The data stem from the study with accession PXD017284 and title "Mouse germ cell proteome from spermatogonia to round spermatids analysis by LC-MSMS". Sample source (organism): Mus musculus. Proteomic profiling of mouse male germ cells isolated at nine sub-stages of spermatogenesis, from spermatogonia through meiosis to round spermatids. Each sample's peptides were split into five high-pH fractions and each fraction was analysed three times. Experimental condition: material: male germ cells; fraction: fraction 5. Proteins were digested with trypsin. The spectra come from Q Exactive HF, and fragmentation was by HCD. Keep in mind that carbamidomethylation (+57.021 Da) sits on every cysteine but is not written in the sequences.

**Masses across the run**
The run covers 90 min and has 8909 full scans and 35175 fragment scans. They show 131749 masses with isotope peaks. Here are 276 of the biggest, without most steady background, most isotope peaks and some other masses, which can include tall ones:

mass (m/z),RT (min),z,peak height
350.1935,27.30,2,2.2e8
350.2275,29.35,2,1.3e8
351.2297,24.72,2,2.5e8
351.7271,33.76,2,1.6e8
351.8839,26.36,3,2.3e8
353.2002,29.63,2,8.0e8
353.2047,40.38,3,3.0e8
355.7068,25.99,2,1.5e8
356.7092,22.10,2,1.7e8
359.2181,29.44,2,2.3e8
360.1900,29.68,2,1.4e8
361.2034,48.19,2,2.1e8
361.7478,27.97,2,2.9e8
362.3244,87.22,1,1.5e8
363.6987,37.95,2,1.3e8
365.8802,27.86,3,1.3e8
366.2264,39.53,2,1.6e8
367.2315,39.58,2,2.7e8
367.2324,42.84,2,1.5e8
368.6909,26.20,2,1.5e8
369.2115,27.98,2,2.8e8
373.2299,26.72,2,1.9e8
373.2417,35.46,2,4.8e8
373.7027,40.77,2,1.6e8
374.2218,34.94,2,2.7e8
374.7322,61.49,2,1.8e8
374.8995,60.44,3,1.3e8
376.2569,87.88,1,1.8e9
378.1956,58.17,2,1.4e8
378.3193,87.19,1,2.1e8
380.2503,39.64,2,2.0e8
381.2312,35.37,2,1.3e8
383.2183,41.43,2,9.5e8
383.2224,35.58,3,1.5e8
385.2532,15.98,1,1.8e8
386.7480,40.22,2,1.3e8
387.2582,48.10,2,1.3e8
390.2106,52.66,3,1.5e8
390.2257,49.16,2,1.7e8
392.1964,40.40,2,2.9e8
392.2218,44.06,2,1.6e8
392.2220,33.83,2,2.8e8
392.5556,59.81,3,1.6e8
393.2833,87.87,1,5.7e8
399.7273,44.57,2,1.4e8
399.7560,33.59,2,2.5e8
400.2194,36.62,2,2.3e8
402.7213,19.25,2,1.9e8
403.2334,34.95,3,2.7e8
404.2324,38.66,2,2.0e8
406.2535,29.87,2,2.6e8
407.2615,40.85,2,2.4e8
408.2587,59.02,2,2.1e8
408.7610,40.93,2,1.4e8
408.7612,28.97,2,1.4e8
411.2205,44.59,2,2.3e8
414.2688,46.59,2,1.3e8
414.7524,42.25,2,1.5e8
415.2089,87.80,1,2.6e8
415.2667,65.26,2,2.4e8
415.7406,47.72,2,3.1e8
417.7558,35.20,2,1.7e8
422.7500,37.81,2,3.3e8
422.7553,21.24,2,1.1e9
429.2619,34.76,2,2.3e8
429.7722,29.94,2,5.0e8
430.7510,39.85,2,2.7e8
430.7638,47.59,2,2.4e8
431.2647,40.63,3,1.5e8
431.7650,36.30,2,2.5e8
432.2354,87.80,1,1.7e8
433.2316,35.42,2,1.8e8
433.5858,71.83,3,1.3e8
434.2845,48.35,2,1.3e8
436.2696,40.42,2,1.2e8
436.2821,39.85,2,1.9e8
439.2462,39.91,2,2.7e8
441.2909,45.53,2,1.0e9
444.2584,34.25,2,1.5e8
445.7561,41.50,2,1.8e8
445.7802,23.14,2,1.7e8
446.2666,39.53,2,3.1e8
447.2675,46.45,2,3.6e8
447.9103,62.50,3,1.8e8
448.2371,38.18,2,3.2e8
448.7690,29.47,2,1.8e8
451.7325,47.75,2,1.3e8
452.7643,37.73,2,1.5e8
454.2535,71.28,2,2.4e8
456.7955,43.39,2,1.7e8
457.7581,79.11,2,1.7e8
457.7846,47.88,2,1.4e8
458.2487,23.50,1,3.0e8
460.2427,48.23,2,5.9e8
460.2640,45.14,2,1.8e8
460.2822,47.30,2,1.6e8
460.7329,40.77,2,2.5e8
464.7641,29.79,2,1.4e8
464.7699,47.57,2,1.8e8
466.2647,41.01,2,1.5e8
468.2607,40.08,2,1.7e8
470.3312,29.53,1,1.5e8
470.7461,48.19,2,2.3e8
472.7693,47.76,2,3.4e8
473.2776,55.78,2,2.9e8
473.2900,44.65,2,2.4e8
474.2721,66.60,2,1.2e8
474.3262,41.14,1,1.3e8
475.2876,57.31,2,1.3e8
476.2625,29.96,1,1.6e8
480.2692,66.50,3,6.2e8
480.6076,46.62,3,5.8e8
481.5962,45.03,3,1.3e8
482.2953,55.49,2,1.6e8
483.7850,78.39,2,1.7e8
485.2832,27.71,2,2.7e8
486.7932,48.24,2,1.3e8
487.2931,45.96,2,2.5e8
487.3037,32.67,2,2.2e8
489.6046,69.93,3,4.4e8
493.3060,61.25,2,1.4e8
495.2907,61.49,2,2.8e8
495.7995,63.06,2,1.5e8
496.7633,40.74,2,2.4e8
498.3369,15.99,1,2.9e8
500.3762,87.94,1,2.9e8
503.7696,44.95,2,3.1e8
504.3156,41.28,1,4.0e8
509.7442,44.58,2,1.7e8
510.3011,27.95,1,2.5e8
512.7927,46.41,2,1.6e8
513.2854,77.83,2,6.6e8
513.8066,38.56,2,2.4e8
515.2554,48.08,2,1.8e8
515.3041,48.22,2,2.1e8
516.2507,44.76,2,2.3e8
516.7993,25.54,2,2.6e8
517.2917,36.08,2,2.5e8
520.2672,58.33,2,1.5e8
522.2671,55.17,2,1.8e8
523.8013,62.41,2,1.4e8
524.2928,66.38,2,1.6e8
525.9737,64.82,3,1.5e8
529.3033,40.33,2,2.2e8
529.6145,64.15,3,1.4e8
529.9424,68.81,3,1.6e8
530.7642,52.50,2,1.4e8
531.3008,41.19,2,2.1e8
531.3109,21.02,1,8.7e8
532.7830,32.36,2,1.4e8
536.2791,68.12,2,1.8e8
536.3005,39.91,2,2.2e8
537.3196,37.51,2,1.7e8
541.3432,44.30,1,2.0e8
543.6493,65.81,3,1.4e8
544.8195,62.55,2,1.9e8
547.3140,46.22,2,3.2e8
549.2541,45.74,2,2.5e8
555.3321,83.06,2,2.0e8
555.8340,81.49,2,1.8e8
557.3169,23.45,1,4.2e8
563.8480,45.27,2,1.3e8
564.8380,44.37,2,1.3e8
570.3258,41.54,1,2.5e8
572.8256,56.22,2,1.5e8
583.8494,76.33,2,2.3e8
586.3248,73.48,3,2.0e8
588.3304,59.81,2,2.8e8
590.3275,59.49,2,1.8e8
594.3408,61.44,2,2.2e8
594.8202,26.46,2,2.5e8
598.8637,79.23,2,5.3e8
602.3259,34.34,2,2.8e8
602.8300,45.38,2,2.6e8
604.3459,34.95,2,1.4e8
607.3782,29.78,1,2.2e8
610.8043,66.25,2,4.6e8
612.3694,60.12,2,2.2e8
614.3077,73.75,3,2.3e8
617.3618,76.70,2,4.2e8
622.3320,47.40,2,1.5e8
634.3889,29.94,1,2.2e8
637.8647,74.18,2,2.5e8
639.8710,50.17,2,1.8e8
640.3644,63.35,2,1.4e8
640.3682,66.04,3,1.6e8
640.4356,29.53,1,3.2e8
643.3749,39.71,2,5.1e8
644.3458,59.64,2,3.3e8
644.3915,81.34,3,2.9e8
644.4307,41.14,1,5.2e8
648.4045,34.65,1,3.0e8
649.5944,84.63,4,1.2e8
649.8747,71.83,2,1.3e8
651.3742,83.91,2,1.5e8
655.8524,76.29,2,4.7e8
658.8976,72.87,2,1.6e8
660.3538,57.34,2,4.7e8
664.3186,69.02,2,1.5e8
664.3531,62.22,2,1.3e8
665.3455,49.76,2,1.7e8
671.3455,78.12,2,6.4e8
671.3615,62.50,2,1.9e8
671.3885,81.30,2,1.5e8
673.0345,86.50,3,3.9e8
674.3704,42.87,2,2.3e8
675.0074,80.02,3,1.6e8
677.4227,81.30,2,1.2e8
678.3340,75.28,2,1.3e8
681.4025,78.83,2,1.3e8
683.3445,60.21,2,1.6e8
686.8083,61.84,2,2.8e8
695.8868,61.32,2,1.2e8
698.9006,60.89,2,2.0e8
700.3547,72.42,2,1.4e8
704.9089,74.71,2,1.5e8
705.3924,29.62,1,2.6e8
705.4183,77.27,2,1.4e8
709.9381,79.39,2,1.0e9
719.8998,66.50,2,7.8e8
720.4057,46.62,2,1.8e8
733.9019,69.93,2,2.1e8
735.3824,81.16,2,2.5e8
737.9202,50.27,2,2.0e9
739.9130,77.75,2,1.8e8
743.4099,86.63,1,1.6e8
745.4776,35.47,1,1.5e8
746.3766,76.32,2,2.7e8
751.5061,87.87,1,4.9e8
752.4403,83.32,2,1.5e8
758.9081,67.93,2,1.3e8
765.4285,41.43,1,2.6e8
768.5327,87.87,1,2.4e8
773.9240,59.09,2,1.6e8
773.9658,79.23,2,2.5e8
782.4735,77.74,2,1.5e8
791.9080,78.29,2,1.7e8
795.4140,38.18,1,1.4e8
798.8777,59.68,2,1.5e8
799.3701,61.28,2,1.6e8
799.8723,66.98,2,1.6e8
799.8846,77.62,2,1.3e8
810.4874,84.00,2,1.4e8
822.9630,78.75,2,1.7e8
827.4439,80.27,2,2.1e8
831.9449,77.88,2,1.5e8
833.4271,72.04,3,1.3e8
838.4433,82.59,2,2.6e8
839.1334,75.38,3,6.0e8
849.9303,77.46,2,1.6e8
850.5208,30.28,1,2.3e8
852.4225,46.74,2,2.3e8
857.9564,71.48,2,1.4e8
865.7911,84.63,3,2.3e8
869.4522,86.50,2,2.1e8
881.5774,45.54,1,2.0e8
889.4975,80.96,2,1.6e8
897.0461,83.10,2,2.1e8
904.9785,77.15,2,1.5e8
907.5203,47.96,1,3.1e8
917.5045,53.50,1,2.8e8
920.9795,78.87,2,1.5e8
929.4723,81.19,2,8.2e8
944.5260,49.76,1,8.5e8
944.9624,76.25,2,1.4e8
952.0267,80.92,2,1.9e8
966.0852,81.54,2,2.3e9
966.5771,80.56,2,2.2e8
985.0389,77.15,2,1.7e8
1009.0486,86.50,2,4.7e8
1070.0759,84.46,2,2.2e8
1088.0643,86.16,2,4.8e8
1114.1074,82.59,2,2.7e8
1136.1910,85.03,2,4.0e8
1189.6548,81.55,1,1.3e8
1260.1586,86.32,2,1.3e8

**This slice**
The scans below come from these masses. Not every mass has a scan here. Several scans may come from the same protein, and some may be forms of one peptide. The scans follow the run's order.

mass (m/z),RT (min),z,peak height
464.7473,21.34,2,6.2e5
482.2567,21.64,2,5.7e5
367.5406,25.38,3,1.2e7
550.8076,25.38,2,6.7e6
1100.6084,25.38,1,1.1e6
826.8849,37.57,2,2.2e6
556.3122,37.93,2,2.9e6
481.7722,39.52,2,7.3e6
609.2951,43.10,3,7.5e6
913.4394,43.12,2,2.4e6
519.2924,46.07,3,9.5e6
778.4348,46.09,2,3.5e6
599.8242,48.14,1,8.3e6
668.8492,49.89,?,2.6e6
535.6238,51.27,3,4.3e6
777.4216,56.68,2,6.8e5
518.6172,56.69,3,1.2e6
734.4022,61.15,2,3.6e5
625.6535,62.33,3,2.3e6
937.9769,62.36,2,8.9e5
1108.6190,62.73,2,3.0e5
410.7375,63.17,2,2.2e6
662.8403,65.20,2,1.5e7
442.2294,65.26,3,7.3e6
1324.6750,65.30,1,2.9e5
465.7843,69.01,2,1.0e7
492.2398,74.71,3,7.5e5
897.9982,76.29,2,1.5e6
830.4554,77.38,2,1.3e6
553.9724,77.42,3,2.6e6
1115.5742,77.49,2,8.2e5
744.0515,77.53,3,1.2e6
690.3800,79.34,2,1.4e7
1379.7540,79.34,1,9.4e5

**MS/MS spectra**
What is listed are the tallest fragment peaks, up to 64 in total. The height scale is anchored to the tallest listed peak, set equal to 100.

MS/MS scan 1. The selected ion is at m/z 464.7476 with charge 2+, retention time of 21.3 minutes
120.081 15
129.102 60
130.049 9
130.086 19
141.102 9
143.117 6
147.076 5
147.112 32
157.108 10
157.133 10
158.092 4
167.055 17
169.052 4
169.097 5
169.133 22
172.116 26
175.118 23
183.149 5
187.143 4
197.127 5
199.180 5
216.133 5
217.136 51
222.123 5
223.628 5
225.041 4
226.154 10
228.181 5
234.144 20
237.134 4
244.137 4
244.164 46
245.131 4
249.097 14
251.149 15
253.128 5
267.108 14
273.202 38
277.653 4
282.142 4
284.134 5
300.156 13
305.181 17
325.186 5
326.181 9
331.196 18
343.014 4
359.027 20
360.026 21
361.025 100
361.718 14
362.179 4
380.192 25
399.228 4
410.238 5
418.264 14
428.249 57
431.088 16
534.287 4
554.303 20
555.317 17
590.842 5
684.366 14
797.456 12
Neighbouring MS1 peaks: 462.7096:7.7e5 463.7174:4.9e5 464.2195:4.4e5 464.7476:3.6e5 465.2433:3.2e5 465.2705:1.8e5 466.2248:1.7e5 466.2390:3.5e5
Assigned peaks: y1-H2O+ at 129.10, y1-NH3+ at 130.09, y1+ at 147.11, y2-H2O+ at 216.13, a2+ at 217.14, y2+ at 234.14, b2+ at 245.13, y3+ at 305.18, int LEH-H2O at 362.18, int LEH at 380.19, y7++ at 399.23, y4+ at 418.26, y6+ at 684.37, y7+ at 797.46
First choice: MLEHLASK
Reliability: very strong
Other candidates: n/a
Protein: Neutral alpha-glucosidase AB (Ganab, Q8BHN3)

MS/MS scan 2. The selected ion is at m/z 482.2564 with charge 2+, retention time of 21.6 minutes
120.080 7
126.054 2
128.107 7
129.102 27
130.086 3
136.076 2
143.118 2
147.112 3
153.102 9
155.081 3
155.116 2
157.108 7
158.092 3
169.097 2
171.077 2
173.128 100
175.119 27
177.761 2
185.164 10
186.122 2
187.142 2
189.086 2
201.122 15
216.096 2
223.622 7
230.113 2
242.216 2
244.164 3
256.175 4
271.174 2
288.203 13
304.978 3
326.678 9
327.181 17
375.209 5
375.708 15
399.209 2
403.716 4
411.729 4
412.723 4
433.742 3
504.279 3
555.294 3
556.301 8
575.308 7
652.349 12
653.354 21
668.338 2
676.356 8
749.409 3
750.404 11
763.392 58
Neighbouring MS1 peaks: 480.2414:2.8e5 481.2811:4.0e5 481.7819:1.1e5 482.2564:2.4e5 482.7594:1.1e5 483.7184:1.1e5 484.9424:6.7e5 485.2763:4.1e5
Assigned peaks: y1-H2O+ at 157.11, y1-NH3+ at 158.09, int ST-H2O at 171.08, a2+ at 173.13, y1+ at 175.12, int ST at 189.09, b2+ at 201.12, y2-NH3+ at 271.17, y2+ at 288.20, y4+ at 504.28, y5+ at 575.31, y6+ at 676.36, y7+ at 763.39
First choice: TVSTASELR
Reliability: very strong
Other candidates: n/a
Protein: Syndetin (Vps50, Q8CI71)

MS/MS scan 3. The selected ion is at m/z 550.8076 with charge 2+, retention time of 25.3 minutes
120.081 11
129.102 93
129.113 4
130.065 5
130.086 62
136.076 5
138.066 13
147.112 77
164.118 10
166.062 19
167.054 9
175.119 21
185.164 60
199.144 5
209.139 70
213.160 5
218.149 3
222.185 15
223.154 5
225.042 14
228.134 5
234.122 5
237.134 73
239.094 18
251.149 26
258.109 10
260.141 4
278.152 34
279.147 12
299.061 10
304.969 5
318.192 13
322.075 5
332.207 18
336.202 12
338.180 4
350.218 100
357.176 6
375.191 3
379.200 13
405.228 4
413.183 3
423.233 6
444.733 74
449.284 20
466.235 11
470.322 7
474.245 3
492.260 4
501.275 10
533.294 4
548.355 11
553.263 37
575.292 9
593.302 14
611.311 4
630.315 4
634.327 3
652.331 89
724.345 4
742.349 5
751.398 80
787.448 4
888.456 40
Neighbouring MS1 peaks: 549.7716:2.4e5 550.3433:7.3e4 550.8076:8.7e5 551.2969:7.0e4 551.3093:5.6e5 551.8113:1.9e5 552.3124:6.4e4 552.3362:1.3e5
Assigned peaks: y1-H2O+ at 129.10, y1-NH3+ at 130.09, y1+ at 147.11, a2+ at 185.16, int VV at 199.14, int HV-CO at 209.14, b2+ at 213.16, int IH-CO at 223.15, int HV at 237.13, int IH at 251.15, y2-H2O+ at 260.14, y2+ at 278.15, b6++ at 318.19, b3-H2O+ at 332.21, int HVV at 336.20, b3+ at 350.22, y3+ at 379.20, int HVVS at 423.23, y8++ at 444.73, b4+ at 449.28, y4+ at 466.24, y9++ at 501.28, b5+ at 548.36, y5+ at 553.26, y6-H2O+ at 634.33, y6+ at 652.33, y7+ at 751.40, y8+ at 888.46
First choice: VIHVVSSTMK
Reliability: very strong
Other candidates: n/a
Protein: SHC SH2 domain-binding protein 1 (Shcbp1, Q9Z179)

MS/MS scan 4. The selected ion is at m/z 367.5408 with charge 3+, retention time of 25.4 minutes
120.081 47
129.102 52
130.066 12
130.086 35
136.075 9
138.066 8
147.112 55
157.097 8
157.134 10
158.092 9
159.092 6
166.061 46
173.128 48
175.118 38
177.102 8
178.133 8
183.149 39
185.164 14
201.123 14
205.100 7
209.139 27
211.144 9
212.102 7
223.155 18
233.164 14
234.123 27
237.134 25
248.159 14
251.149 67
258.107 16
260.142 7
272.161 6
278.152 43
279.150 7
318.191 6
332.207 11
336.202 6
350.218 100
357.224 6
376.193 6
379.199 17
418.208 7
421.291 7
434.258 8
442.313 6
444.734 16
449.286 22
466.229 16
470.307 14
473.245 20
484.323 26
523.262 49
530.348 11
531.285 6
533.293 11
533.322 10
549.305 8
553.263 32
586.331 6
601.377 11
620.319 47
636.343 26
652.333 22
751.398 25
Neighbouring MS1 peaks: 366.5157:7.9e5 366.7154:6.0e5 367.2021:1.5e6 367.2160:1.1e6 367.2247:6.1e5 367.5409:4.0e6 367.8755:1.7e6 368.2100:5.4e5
The same neutral mass as scan 3, in a different charge state and at about the same time. Shared peaks include that scan's y1+, y2+, y3+, y4+, y5+, y6+, y7+ and y8++.
Assigned peaks: y1-H2O+ at 129.10, y1-NH3+ at 130.09, y1+ at 147.11, a2+ at 185.16, y2-H2O+ at 260.14, y2+ at 278.15, b3-H2O+ at 332.21, int HVV at 336.20, b3+ at 350.22, y3+ at 379.20, a4+ at 421.29, y8++ at 444.73, b4+ at 449.29, y4+ at 466.23, b5-H2O+ at 530.35, y5+ at 553.26, y6+ at 652.33, y7+ at 751.40
First choice: VIHVVSSTMK
Reliability: very strong
Other candidates: n/a
Protein: SHC SH2 domain-binding protein 1 (Shcbp1, Q9Z179)

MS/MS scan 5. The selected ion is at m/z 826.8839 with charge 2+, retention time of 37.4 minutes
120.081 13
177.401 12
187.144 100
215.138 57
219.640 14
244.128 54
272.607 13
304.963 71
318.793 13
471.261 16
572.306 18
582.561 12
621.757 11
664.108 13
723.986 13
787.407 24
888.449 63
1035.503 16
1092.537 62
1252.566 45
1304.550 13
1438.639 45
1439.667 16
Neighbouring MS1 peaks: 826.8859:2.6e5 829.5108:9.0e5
Assigned peaks: immonium F at 120.08, a2+ at 187.14, b2+ at 215.14, y2+ at 244.13, y4+ at 471.26, y5+ at 572.31, y7+ at 787.41, y8+ at 888.45, y9+ at 1035.50, y10+ at 1092.54, y11+ at 1252.57, y13+ at 1438.64
First choice: TLGECGFTSQTARPQ
Reliability: very strong
Other candidates: n/a
Protein: Elongin-B (Elob, P62869)

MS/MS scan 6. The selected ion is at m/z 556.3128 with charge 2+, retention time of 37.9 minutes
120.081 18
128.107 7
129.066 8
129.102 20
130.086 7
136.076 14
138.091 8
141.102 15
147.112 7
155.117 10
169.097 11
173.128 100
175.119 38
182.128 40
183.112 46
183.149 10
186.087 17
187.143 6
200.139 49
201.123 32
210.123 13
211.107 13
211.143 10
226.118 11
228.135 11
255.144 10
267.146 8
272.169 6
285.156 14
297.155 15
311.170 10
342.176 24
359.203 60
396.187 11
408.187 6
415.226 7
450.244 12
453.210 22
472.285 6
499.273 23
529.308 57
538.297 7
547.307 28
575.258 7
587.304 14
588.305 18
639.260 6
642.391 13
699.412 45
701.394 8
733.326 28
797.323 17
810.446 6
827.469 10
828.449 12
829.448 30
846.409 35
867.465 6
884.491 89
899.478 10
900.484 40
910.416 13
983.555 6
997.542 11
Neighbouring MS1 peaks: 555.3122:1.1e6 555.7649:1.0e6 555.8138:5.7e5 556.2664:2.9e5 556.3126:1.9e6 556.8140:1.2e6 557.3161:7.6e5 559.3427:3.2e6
Assigned peaks: y1+ at 175.12, int IP-CO at 183.15, int GQ at 186.09, a2+ at 200.14, b2-H2O+ at 210.12, b2-NH3+ at 211.11, int IP at 211.14, b2+ at 228.14, b3-H2O+ at 267.15, b3+ at 285.16, y3-NH3+ at 342.18, y3+ at 359.20, b4-NH3+ at 396.19, b5-NH3+ at 453.21, y4+ at 472.29, y5+ at 529.31, prec-H2O++ at 547.31, y6+ at 642.39, y7+ at 699.41, y8-NH3+ at 810.45, y8+ at 827.47, y9-NH3+ at 867.47, y9+ at 884.49, y10+ at 983.56
First choice: QVGQGIGIPSR
Reliability: very strong
Other candidates: n/a
Protein: CCR4-NOT transcription complex subunit 2 (Cnot2, Q8C5L3)

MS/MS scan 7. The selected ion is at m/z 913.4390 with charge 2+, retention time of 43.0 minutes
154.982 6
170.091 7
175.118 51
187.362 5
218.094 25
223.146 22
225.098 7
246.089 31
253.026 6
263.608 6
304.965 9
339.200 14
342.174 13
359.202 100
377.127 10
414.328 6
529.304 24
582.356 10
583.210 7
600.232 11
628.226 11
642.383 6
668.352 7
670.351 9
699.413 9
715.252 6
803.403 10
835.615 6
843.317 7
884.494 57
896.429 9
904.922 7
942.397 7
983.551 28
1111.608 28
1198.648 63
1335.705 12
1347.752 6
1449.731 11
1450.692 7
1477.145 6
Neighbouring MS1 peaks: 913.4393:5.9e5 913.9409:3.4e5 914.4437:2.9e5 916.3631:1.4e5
Compared with scan 6, this peptide measures about 714.25 Da heavier. The peaks in common include scan 6's y1+, y3+, y5+, y6+, y7+, y9+ and y10+. Shifted by that mass: scan 6's b2+ to 942.40 (b8+ here).
Assigned peaks: y1+ at 175.12, a2+ at 218.09, int HS at 225.10, b2+ at 246.09, y3-NH3+ at 342.17, y3+ at 359.20, b3+ at 377.13, y5+ at 529.30, a5+ at 600.23, b5+ at 628.23, y6+ at 642.38, y13++ at 668.35, y7+ at 699.41, b6+ at 715.25, b7+ at 843.32, y9+ at 884.49, prec-NH3++ at 904.92, b8+ at 942.40, y10+ at 983.55, y11+ at 1111.61, y12+ at 1198.65, y13+ at 1335.71, y14+ at 1449.73
First choice: NMMNHSQVGQGIGIPSR
Reliability: very strong
Other candidates: n/a
Protein: CCR4-NOT transcription complex subunit 2 (Cnot2, Q8C5L3)

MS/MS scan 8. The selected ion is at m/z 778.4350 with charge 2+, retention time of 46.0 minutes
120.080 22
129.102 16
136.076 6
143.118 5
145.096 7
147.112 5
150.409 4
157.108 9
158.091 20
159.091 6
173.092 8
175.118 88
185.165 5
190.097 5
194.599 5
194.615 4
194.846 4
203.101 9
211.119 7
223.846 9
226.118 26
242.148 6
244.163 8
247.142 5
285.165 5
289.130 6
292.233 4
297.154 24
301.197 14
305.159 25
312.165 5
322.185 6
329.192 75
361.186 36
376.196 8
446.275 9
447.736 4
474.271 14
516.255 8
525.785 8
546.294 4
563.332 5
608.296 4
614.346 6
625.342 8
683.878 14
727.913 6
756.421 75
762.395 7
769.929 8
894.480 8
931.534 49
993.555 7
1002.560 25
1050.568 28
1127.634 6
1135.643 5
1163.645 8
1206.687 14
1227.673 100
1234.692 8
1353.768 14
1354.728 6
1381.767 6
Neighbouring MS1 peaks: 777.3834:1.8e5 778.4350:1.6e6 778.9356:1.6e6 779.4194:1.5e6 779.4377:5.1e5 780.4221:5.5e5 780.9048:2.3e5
Assigned peaks: immonium F at 120.08, a2+ at 145.10, y1-H2O+ at 157.11, y1-NH3+ at 158.09, b2+ at 173.09, y1+ at 175.12, int PQ at 226.12, int GLA at 242.15, int PQA at 297.15, a3+ at 301.20, y2-NH3+ at 305.16, b3-NH3+ at 312.17, y2+ at 322.19, b3+ at 329.19, y3-NH3+ at 376.20, b9++ at 447.74, b11++ at 525.79, y5-NH3+ at 546.29, y5+ at 563.33, y12++ at 614.35, b6+ at 625.34, y13-NH3++ at 683.88, y14++ at 727.91, prec-NH3++ at 769.93, b9+ at 894.48, y9+ at 931.53, b10+ at 993.56, y10+ at 1002.56, b11+ at 1050.57, b12+ at 1163.65, a13+ at 1206.69, y12+ at 1227.67, b13+ at 1234.69, a14+ at 1353.77, b14+ at 1381.77
First choice: TARPQAPATVGLAFR
Reliability: very strong
Other candidates: n/a
Protein: Elongin-B (Elob, P62869)

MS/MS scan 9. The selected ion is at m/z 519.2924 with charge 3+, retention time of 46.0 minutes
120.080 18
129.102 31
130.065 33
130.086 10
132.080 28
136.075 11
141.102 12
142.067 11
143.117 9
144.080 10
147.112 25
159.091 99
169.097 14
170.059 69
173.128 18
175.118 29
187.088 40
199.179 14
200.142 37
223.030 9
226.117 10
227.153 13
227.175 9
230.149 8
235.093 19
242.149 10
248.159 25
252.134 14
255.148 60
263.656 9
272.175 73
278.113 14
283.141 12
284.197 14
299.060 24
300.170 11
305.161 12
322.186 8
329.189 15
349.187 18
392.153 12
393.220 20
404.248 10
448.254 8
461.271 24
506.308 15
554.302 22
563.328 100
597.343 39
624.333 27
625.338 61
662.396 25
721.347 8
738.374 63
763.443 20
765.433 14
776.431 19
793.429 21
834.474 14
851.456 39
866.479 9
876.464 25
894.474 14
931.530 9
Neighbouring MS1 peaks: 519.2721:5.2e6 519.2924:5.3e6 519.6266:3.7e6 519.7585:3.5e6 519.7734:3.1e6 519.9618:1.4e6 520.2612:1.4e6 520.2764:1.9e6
The same neutral mass as scan 8, in a different charge state and at about the same time. Recurring here: scan 8's b3+, b6+, b9+, y1+, y2+, y5+ and y9+.
Assigned peaks: immonium F at 120.08, y1+ at 175.12, int GLA at 242.15, y2-NH3+ at 305.16, y2+ at 322.19, b3+ at 329.19, y3+ at 393.22, y4+ at 506.31, b5+ at 554.30, y5+ at 563.33, a6+ at 597.34, b6+ at 625.34, y6+ at 662.40, y7+ at 763.44, a8+ at 765.43, b8+ at 793.43, y8+ at 834.47, a9+ at 866.48, b9-H2O+ at 876.46, b9+ at 894.47, y9+ at 931.53
First choice: TARPQAPATVGLAFR
Reliability: very strong
Other candidates: n/a
Protein: Elongin-B (Elob, P62869)

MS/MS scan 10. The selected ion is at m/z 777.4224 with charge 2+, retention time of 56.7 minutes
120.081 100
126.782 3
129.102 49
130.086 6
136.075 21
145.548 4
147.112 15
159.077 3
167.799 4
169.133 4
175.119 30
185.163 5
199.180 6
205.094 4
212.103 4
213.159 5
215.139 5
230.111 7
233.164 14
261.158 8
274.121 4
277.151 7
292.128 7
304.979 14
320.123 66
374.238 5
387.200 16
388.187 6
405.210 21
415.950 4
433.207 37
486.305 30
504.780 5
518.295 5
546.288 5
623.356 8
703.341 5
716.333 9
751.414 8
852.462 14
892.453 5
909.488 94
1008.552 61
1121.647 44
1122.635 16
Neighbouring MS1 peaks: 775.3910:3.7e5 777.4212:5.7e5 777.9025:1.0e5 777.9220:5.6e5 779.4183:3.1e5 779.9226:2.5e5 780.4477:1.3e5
Assigned peaks: immonium F at 120.08, int GT at 159.08, y1+ at 175.12, int LV-CO at 185.16, int TQ-H2O at 212.10, int LV at 213.16, int TL at 215.14, int TQ at 230.11, int FI-CO at 233.16, int FI at 261.16, a3+ at 292.13, b3+ at 320.12, a4+ at 405.21, b4+ at 433.21, y4+ at 486.31, y9++ at 504.78, a5+ at 518.30, b5+ at 546.29, y5+ at 623.36, y6+ at 751.41, y7+ at 852.46, y8-NH3+ at 892.45, y8+ at 909.49, y9+ at 1008.55, y10+ at 1121.65
First choice: GDFILVGTQHPTLR
Reliability: very strong
Other candidates: n/a
Protein: Cleavage stimulation factor subunit 1 (Cstf1, Q99LC2)

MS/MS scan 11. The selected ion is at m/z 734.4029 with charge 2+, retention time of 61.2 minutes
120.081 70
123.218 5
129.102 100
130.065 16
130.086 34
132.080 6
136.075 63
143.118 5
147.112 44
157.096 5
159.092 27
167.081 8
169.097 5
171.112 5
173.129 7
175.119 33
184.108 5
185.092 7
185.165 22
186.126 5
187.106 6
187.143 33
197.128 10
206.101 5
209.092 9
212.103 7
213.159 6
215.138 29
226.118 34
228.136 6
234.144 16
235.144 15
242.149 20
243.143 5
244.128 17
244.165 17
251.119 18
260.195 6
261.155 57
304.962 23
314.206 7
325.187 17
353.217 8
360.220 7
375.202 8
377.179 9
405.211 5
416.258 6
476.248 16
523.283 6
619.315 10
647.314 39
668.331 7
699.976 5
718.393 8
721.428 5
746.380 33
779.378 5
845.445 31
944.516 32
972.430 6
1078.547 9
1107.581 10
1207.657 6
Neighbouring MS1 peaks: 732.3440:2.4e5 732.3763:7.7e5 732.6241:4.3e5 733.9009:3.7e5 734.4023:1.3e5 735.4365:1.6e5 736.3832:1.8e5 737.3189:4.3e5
Assigned peaks: none
First choice: none found

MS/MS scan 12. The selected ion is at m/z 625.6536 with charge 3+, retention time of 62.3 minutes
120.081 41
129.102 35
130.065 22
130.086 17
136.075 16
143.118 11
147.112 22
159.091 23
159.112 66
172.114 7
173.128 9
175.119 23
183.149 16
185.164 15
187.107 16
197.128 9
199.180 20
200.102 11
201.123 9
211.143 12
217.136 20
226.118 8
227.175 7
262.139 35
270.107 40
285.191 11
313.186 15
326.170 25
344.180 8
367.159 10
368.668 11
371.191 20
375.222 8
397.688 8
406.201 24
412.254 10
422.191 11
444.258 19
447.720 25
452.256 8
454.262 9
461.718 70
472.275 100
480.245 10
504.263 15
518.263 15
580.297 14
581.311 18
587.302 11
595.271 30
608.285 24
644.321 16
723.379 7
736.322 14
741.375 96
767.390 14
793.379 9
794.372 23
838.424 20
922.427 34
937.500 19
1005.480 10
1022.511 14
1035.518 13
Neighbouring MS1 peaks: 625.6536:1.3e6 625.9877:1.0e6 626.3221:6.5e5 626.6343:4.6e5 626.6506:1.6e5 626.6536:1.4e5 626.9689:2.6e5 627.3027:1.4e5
Assigned peaks: immonium F at 120.08, y1-H2O+ at 129.10, y1-NH3+ at 130.09, y1+ at 147.11, immonium W at 159.09, a2+ at 159.11, int PL-CO at 183.15, b2+ at 187.11, int VP at 197.13, int PL at 211.14, y2+ at 262.14, int PGD at 270.11, int DPL at 326.17, int PGDP at 367.16, y7++ at 371.19, y3+ at 375.22, b6++ at 397.69, int FHH at 422.19, y4-H2O+ at 454.26, b7++ at 461.72, y4+ at 472.28, int PGDPL at 480.25, b8++ at 518.26, a5+ at 580.30, y5+ at 587.30, int PGDPLD at 595.27, b5+ at 608.29, y6+ at 644.32, y7+ at 741.38, b6+ at 794.37, b7+ at 922.43, b8+ at 1035.52
First choice: SVFHHWQIVPGDPLDK
Reliability: very strong
Other candidates: n/a
Protein: 116 kDa U5 small nuclear ribonucleoprotein component (Eftud2, O08810)

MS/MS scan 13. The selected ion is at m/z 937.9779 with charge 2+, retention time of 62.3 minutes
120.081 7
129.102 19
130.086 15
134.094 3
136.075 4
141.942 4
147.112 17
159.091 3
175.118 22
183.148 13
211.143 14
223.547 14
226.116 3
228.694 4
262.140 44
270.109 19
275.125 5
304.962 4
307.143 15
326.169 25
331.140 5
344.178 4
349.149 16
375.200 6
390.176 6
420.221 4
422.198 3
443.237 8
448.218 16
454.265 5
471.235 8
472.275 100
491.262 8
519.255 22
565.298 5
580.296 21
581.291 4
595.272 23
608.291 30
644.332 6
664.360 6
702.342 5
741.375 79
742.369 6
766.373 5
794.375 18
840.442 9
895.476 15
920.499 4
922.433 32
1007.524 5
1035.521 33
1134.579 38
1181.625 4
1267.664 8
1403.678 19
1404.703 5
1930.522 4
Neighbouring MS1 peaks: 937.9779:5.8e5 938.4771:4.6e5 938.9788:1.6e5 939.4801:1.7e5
The same neutral mass as scan 12, at another charge and at about the same time. Shared peaks include scan 12's b6+, b7+, b8+, y1+, y2+, y4+, y6+ and y7+.
Assigned peaks: immonium F at 120.08, y1-H2O+ at 129.10, y1-NH3+ at 130.09, y1+ at 147.11, immonium W at 159.09, int PL-CO at 183.15, int PL at 211.14, y2+ at 262.14, int PGD at 270.11, int HH at 275.13, int DPL at 326.17, a4+ at 443.24, y4-H2O+ at 454.27, b4+ at 471.24, y4+ at 472.28, a5+ at 580.30, int PGDPLD at 595.27, b5+ at 608.29, y6+ at 644.33, b12++ at 702.34, y7+ at 741.38, a6+ at 766.37, b6+ at 794.38, y8+ at 840.44, b7+ at 922.43, a8+ at 1007.52, b8+ at 1035.52, b9+ at 1134.58, y11+ at 1267.66, b12+ at 1403.68, y12+ at 1404.70
First choice: SVFHHWQIVPGDPLDK
Reliability: very strong
Other candidates: n/a
Protein: 116 kDa U5 small nuclear ribonucleoprotein component (Eftud2, O08810)

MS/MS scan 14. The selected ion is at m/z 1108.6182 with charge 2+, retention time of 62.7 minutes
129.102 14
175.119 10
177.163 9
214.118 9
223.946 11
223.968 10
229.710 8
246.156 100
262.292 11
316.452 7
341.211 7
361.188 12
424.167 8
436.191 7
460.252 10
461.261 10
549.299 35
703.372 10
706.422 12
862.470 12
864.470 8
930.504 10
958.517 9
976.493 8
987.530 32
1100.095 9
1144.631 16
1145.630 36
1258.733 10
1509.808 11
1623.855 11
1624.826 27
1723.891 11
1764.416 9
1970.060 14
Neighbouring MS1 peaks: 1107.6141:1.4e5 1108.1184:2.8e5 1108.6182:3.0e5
Assigned peaks: y1+ at 175.12, y2+ at 246.16, y3+ at 361.19, y7+ at 703.37, b6+ at 706.42, b8+ at 958.52, y19++ at 987.53, y12+ at 1144.63, y12+ M+1 at 1145.63, y15+ at 1509.81, y16+ at 1624.83, y17+ at 1723.89, b19+ at 1970.06
First choice: KILHVDN[Deamidated]HIGISIAGLTADAR picked at isotope +1
Reliability: strong
Other candidates: n/a
Protein: Proteasome subunit alpha type-1 (Psma1, Q9R1P4)

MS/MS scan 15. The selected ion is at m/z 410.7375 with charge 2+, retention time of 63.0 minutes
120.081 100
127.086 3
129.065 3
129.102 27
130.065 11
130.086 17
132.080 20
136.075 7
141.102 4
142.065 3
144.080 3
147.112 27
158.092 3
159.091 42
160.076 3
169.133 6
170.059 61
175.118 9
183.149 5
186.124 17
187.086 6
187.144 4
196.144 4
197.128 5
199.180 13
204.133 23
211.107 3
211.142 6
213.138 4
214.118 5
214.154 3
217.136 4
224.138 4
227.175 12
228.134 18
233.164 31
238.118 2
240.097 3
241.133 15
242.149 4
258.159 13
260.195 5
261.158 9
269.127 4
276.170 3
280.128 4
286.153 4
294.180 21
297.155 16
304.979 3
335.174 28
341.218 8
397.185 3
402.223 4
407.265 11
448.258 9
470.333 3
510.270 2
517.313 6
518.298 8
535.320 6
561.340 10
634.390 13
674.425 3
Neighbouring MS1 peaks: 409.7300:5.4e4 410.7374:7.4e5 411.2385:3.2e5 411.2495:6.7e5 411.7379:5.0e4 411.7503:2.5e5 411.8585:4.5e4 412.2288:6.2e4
Assigned peaks: none
First choice: no confident match

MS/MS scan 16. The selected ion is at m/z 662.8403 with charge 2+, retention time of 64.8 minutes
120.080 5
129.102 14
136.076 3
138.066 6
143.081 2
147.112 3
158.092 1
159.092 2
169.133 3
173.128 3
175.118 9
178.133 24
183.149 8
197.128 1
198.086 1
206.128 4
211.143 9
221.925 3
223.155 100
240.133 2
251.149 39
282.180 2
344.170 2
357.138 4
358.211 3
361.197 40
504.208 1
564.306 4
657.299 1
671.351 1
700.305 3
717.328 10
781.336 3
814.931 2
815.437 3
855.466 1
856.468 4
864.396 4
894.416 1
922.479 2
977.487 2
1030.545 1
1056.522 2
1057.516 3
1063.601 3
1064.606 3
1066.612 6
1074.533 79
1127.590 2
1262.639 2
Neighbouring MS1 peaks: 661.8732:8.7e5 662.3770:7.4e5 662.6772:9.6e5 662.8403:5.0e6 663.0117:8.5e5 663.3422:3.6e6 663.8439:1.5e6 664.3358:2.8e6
Assigned peaks: immonium F at 120.08, y1-NH3+ at 158.09, immonium W at 159.09, y1+ at 175.12, int IP-CO at 183.15, int IP at 211.14, a2+ at 223.16, b2+ at 251.15, y2-NH3+ at 344.17, int PGSD at 357.14, int PLF at 358.21, y2+ at 361.20, y6-NH3+ at 700.31, y6+ at 717.33, y7+ at 864.40, y8+ at 977.49, y9-H2O+ at 1056.52, y9+ at 1074.53
First choice: HIPLFPGSDWR
Reliability: very strong
Other candidates: n/a
Protein: DNA (cytosine-5)-methyltransferase 1 (Dnmt1, P13864)

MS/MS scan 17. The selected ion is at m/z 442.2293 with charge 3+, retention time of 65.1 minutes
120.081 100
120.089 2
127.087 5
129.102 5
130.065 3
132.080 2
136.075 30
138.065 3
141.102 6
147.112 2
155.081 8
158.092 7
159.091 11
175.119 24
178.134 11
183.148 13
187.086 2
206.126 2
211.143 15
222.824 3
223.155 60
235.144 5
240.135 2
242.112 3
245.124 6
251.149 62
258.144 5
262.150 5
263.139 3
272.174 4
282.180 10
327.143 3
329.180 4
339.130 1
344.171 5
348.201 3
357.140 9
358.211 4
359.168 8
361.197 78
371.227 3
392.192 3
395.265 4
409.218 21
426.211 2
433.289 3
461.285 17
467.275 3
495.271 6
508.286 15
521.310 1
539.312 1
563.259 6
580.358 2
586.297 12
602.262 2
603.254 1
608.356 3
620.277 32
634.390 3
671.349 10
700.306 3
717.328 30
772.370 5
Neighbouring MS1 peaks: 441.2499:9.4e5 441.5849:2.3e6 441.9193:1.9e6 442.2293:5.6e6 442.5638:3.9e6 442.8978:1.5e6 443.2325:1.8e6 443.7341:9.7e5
The same neutral mass as scan 16, at another charge and at about the same time. The peaks in common include that scan's b2+, y1+, y2+ and y6+.
Assigned peaks: immonium F at 120.08, int PG-CO at 127.09, int PG at 155.08, y1-NH3+ at 158.09, immonium W at 159.09, y1+ at 175.12, int IP-CO at 183.15, int IP at 211.14, a2+ at 223.16, int PGS at 242.11, b2+ at 251.15, y2-NH3+ at 344.17, b3+ at 348.20, int PGSD at 357.14, int PLF at 358.21, y6++ at 359.17, y2+ at 361.20, a4+ at 433.29, b4+ at 461.29, y4+ at 563.26, a5+ at 580.36, y5-H2O+ at 602.26, y5-NH3+ at 603.25, b5+ at 608.36, y5+ at 620.28, y6-NH3+ at 700.31, y6+ at 717.33
First choice: HIPLFPGSDWR
Reliability: very strong
Other candidates: n/a
Protein: DNA (cytosine-5)-methyltransferase 1 (Dnmt1, P13864)

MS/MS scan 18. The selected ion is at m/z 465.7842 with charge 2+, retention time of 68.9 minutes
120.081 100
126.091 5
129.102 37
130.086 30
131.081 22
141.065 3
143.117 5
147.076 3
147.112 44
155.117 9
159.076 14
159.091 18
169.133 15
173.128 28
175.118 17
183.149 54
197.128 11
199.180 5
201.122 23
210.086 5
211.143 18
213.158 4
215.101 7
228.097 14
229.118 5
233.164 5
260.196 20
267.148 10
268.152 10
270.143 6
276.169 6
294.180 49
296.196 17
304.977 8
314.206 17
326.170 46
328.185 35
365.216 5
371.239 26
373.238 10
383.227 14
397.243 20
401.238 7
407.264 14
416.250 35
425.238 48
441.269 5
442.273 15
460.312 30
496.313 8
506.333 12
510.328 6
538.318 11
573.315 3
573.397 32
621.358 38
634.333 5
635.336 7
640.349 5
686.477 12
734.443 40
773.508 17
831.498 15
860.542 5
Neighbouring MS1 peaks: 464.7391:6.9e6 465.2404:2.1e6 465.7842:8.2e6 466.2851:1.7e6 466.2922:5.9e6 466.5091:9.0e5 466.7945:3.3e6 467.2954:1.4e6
Assigned peaks: immonium F at 120.08, y1-H2O+ at 129.10, y1-NH3+ at 130.09, y1+ at 147.11, a2+ at 169.13, b2+ at 197.13, y2-H2O+ at 276.17, y2+ at 294.18, int PLD at 326.17, int LDV at 328.19, a4+ at 397.24, y3+ at 407.26, y7++ at 416.25, b4+ at 425.24, int LDVI at 441.27, y4+ at 506.33, int PLDVI at 538.32, y5+ at 621.36, y6+ at 734.44, y7+ at 831.50
First choice: VPLDVIFK
Reliability: very strong
Other candidates: n/a
Protein: Lysosome-associated membrane glycoprotein 2 (Lamp2, P17047)

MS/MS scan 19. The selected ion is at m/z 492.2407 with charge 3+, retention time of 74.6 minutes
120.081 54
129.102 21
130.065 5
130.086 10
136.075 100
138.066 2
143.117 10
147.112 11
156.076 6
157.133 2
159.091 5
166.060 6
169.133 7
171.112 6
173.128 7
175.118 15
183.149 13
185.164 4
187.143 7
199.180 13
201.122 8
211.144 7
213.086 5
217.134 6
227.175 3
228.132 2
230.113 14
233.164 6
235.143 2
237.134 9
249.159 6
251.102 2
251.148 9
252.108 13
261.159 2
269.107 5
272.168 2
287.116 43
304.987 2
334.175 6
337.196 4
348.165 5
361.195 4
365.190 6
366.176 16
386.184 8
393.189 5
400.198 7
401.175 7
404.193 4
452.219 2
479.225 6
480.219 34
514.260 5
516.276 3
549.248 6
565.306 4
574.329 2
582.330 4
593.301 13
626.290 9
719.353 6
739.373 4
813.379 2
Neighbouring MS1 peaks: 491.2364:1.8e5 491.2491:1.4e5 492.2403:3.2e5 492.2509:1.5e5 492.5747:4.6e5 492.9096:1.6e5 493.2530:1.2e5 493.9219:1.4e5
Assigned peaks: immonium Y at 136.08, a2+ at 201.12, y2-H2O+ at 269.11, y2+ at 287.12, int IYG at 334.18, b3-H2O+ at 348.17, int IHN at 365.19, b3+ at 366.18, y3+ at 386.18, int YVH at 400.20, b4+ at 480.22, y4+ at 549.25, a5+ at 565.31, b5+ at 593.30, y6+ at 719.35, b7+ at 813.38
First choice: DIHNIYGLYVHM
Reliability: very strong
Other candidates: n/a
Protein: Neutral alpha-glucosidase AB (Ganab, Q8BHN3)

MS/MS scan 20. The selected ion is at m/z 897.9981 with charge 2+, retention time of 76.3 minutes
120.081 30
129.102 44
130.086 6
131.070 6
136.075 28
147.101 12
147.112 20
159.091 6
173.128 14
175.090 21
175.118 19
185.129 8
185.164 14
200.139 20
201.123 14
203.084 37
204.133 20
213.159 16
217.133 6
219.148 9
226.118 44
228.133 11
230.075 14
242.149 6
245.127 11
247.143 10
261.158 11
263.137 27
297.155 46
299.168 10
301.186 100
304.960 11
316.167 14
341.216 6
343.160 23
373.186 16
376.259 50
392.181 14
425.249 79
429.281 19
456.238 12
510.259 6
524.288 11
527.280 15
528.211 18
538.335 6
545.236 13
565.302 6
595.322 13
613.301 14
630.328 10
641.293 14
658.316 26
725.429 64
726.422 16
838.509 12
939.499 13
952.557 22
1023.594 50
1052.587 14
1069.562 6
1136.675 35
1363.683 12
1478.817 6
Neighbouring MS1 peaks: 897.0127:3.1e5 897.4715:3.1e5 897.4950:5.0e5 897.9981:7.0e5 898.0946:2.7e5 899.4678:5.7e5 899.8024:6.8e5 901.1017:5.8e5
Assigned peaks: y1-H2O+ at 129.10, y1-NH3+ at 130.09, y1+ at 147.11, a2+ at 175.09, b2+ at 203.08, y2+ at 204.13, int PQA at 297.16, int LAN at 299.17, y3+ at 301.19, b3+ at 316.17, int NLL at 341.22, int LDN at 343.16, int PQAK at 425.25, y4+ at 429.28, b5-NH3+ at 528.21, b5+ at 545.24, a6+ at 630.33, b6-NH3+ at 641.29, b6+ at 658.32, y7+ at 725.43, y8+ at 838.51, y9+ at 952.56, y10+ at 1023.59, b10+ at 1069.56, y11+ at 1136.68, y14+ at 1478.82
First choice: MALDNLLANLPQAKPGK picked at isotope +1
Reliability: very strong
Other candidates: n/a
Protein: GTPase-activating protein and VPS9 domain-containing protein 1 (Gapvd1, Q6PAR5)

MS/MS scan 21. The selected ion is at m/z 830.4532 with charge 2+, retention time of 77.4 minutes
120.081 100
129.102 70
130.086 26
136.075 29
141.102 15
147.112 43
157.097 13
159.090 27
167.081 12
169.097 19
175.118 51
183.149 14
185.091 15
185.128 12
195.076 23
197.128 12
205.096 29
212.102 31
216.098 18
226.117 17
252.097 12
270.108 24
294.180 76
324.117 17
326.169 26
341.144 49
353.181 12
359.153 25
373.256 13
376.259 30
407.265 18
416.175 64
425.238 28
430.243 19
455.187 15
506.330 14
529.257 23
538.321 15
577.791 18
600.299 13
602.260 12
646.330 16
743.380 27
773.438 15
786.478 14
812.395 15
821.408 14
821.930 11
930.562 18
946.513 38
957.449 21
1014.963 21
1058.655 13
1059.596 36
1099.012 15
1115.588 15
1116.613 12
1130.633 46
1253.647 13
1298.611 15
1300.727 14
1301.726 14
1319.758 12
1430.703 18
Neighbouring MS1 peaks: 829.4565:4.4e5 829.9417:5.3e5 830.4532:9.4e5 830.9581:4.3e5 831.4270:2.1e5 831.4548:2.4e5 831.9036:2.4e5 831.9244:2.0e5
Relative to scan 18, this peptide measures about 729.34 Da heavier. Recurring here: that scan's y1+, y2+, y3+ and y4+.
Assigned peaks: immonium F at 120.08, y1-H2O+ at 129.10, y1-NH3+ at 130.09, y1+ at 147.11, b2-NH3+ at 195.08, b2+ at 212.10, y2+ at 294.18, b3-NH3+ at 324.12, int PLD at 326.17, b3+ at 341.14, y3+ at 407.27, int VPLD at 425.24, b4+ at 455.19, y4+ at 506.33, int PLDVI at 538.32, b10++ at 577.79, b5+ at 602.26, y13++ at 773.44, b7-NH3+ at 812.40, y8+ at 930.56, y9+ at 1058.66, b11+ at 1253.65, y11+ at 1319.76
First choice: NPENFKVPLDVIFK
Reliability: very strong
Other candidates: n/a
Protein: Lysosome-associated membrane glycoprotein 2 (Lamp2, P17047)

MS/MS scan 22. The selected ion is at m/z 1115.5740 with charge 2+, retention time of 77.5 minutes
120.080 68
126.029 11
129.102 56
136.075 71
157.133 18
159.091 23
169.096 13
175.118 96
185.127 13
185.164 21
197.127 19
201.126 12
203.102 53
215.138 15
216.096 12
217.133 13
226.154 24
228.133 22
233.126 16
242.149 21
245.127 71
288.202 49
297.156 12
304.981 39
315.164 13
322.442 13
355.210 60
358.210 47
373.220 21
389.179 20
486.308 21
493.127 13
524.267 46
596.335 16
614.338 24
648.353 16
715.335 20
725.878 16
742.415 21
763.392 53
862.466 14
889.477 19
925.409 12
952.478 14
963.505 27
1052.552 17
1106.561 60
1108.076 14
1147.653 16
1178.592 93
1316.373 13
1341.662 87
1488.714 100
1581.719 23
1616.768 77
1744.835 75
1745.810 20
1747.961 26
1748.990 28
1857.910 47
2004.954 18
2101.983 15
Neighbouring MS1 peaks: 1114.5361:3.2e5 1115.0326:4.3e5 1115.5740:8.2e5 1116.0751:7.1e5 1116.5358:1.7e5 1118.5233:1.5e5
Compared with scan 2, the neutral mass is about 1266.64 Da heavier. Shared peaks include that scan's y1+, y2+ and y7+.
Assigned peaks: immonium F at 120.08, immonium Y at 136.08, y1+ at 175.12, int SQ at 216.10, int PF-CO at 217.13, b2+ at 226.15, int LQ at 242.15, int PF at 245.13, y2+ at 288.20, b3-H2O+ at 355.21, int PFL at 358.21, b3+ at 373.22, b4+ at 486.31, b12-NH3++ at 725.88, b6+ at 742.42, y7+ at 763.39, y8+ at 862.47, b7+ at 889.48, y9+ at 963.51, b8+ at 1052.55, prec-H2O++ at 1106.56, y11+ at 1178.59, y12+ at 1341.66, y13+ at 1488.71, y14+ at 1616.77, y15+ at 1744.84, y16+ at 1857.91, y17+ at 2004.95
First choice: KPFLQQFYSQTVSTASELR
Reliability: very strong
Other candidates: n/a
Protein: Syndetin (Vps50, Q8CI71)

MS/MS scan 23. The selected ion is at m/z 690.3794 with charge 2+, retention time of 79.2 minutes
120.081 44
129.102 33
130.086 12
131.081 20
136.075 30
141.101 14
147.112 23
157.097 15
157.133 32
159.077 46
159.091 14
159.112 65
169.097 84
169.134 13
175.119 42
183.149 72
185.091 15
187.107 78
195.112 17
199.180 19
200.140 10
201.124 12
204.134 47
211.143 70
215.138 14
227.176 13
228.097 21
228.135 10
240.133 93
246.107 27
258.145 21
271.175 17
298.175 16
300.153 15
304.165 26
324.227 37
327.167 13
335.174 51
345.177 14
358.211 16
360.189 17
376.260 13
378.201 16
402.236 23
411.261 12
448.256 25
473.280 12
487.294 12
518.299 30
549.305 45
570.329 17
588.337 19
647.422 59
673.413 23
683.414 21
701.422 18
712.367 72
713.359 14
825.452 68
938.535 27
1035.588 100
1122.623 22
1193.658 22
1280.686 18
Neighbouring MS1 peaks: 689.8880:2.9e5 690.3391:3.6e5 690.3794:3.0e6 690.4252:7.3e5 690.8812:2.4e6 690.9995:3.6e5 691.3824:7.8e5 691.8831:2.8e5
Assigned peaks: y1-H2O+ at 129.10, y1-NH3+ at 130.09, int SA-CO at 131.08, immonium Y at 136.08, y1+ at 147.11, int SP-CO at 157.10, int SA at 159.08, a2+ at 159.11, b2-H2O+ at 169.10, int PL-CO at 183.15, int SP at 185.09, b2+ at 187.11, int LL-CO at 199.18, y2+ at 204.13, int PL at 211.14, int TL at 215.14, int LL at 227.18, int SAS-H2O at 228.10, b3-H2O+ at 240.13, int SAS at 246.11, b3+ at 258.15, int SPL at 298.18, int PLL at 324.23, b4-H2O+ at 327.17, y3+ at 335.17, b4+ at 345.18, int LYT-H2O at 360.19, int LYT at 378.20, int SPLL at 411.26, y4+ at 448.26, int PLLY at 487.29, y9++ at 518.30, y5+ at 549.31, int PLLYT at 588.34, int PLLYTL at 701.42, y6+ at 712.37, y7+ at 825.45, y8+ at 938.54, y9+ at 1035.59, y10+ at 1122.62, y11+ at 1193.66, y12+ at 1280.69
First choice: VSASPLLYTLMGK
Reliability: very strong
Other candidates: n/a
Protein: Transferrin receptor protein 1 (Tfrc, Q62351)

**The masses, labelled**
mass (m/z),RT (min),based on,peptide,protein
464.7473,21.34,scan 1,MLEHLASK,Ganab
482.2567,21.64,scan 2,TVSTASELR,Vps50
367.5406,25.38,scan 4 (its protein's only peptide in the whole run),VIHVVSSTMK,Shcbp1 (rests on one peptide)
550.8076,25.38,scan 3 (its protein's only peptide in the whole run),VIHVVSSTMK,Shcbp1 (rests on one peptide)
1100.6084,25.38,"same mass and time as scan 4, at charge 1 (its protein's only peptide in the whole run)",VIHVVSSTMK,Shcbp1 (rests on one peptide)
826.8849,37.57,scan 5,TLGECGFTSQTARPQ,Elob
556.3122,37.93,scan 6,QVGQGIGIPSR,Cnot2
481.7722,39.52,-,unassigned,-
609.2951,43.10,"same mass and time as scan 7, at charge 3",NMMNHSQVGQGIGIPSR,Cnot2
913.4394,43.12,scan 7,NMMNHSQVGQGIGIPSR,Cnot2
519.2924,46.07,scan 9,TARPQAPATVGLAFR,Elob
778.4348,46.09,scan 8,TARPQAPATVGLAFR,Elob
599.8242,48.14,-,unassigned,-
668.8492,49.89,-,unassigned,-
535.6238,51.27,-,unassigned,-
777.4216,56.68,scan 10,GDFILVGTQHPTLR,Cstf1
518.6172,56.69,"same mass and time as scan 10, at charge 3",GDFILVGTQHPTLR,Cstf1
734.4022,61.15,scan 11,unassigned,-
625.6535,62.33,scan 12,SVFHHWQIVPGDPLDK,Eftud2
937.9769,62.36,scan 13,SVFHHWQIVPGDPLDK,Eftud2
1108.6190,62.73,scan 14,KILHVDN[Deamidated]HIGISIAGLTADAR picked at isotope +1,Psma1
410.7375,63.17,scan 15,unassigned,-
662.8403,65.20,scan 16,HIPLFPGSDWR,Dnmt1
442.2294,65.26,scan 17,HIPLFPGSDWR,Dnmt1
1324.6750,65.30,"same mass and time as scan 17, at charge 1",HIPLFPGSDWR,Dnmt1
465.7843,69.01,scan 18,VPLDVIFK,Lamp2
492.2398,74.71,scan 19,DIHNIYGLYVHM,Ganab
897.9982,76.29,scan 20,MALDNLLANLPQAKPGK picked at isotope +1,Gapvd1
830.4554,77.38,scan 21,NPENFKVPLDVIFK,Lamp2
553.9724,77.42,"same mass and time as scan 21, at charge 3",NPENFKVPLDVIFK,Lamp2
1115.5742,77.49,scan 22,KPFLQQFYSQTVSTASELR,Vps50
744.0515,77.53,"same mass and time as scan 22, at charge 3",KPFLQQFYSQTVSTASELR,Vps50
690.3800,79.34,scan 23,VSASPLLYTLMGK,Tfrc
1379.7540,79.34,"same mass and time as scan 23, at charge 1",VSASPLLYTLMGK,Tfrc

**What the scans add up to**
- Scans 1 and 19: 2 peptides of Neutral alpha-glucosidase AB (Ganab, Q8BHN3). These scans cover residues 452-459 and 570-581 of its 944 residues.
- Scans 2 and 22: 2 peptides of Syndetin (Vps50, Q8CI71). These scans cover residues 759-777 of its 964 residues.
- Scans 5, 8 and 9: 2 peptides of Elongin-B (Elob, P62869). These scans cover residues 56-80 of its 118 residues.
- Scans 6 and 7: 2 peptides of CCR4-NOT transcription complex subunit 2 (Cnot2, Q8C5L3). These scans cover residues 138-154 of its 540 residues.
- Scans 18 and 21: 2 peptides of Lysosome-associated membrane glycoprotein 2 (Lamp2, P17047). These scans cover residues 135-148 of its 415 residues.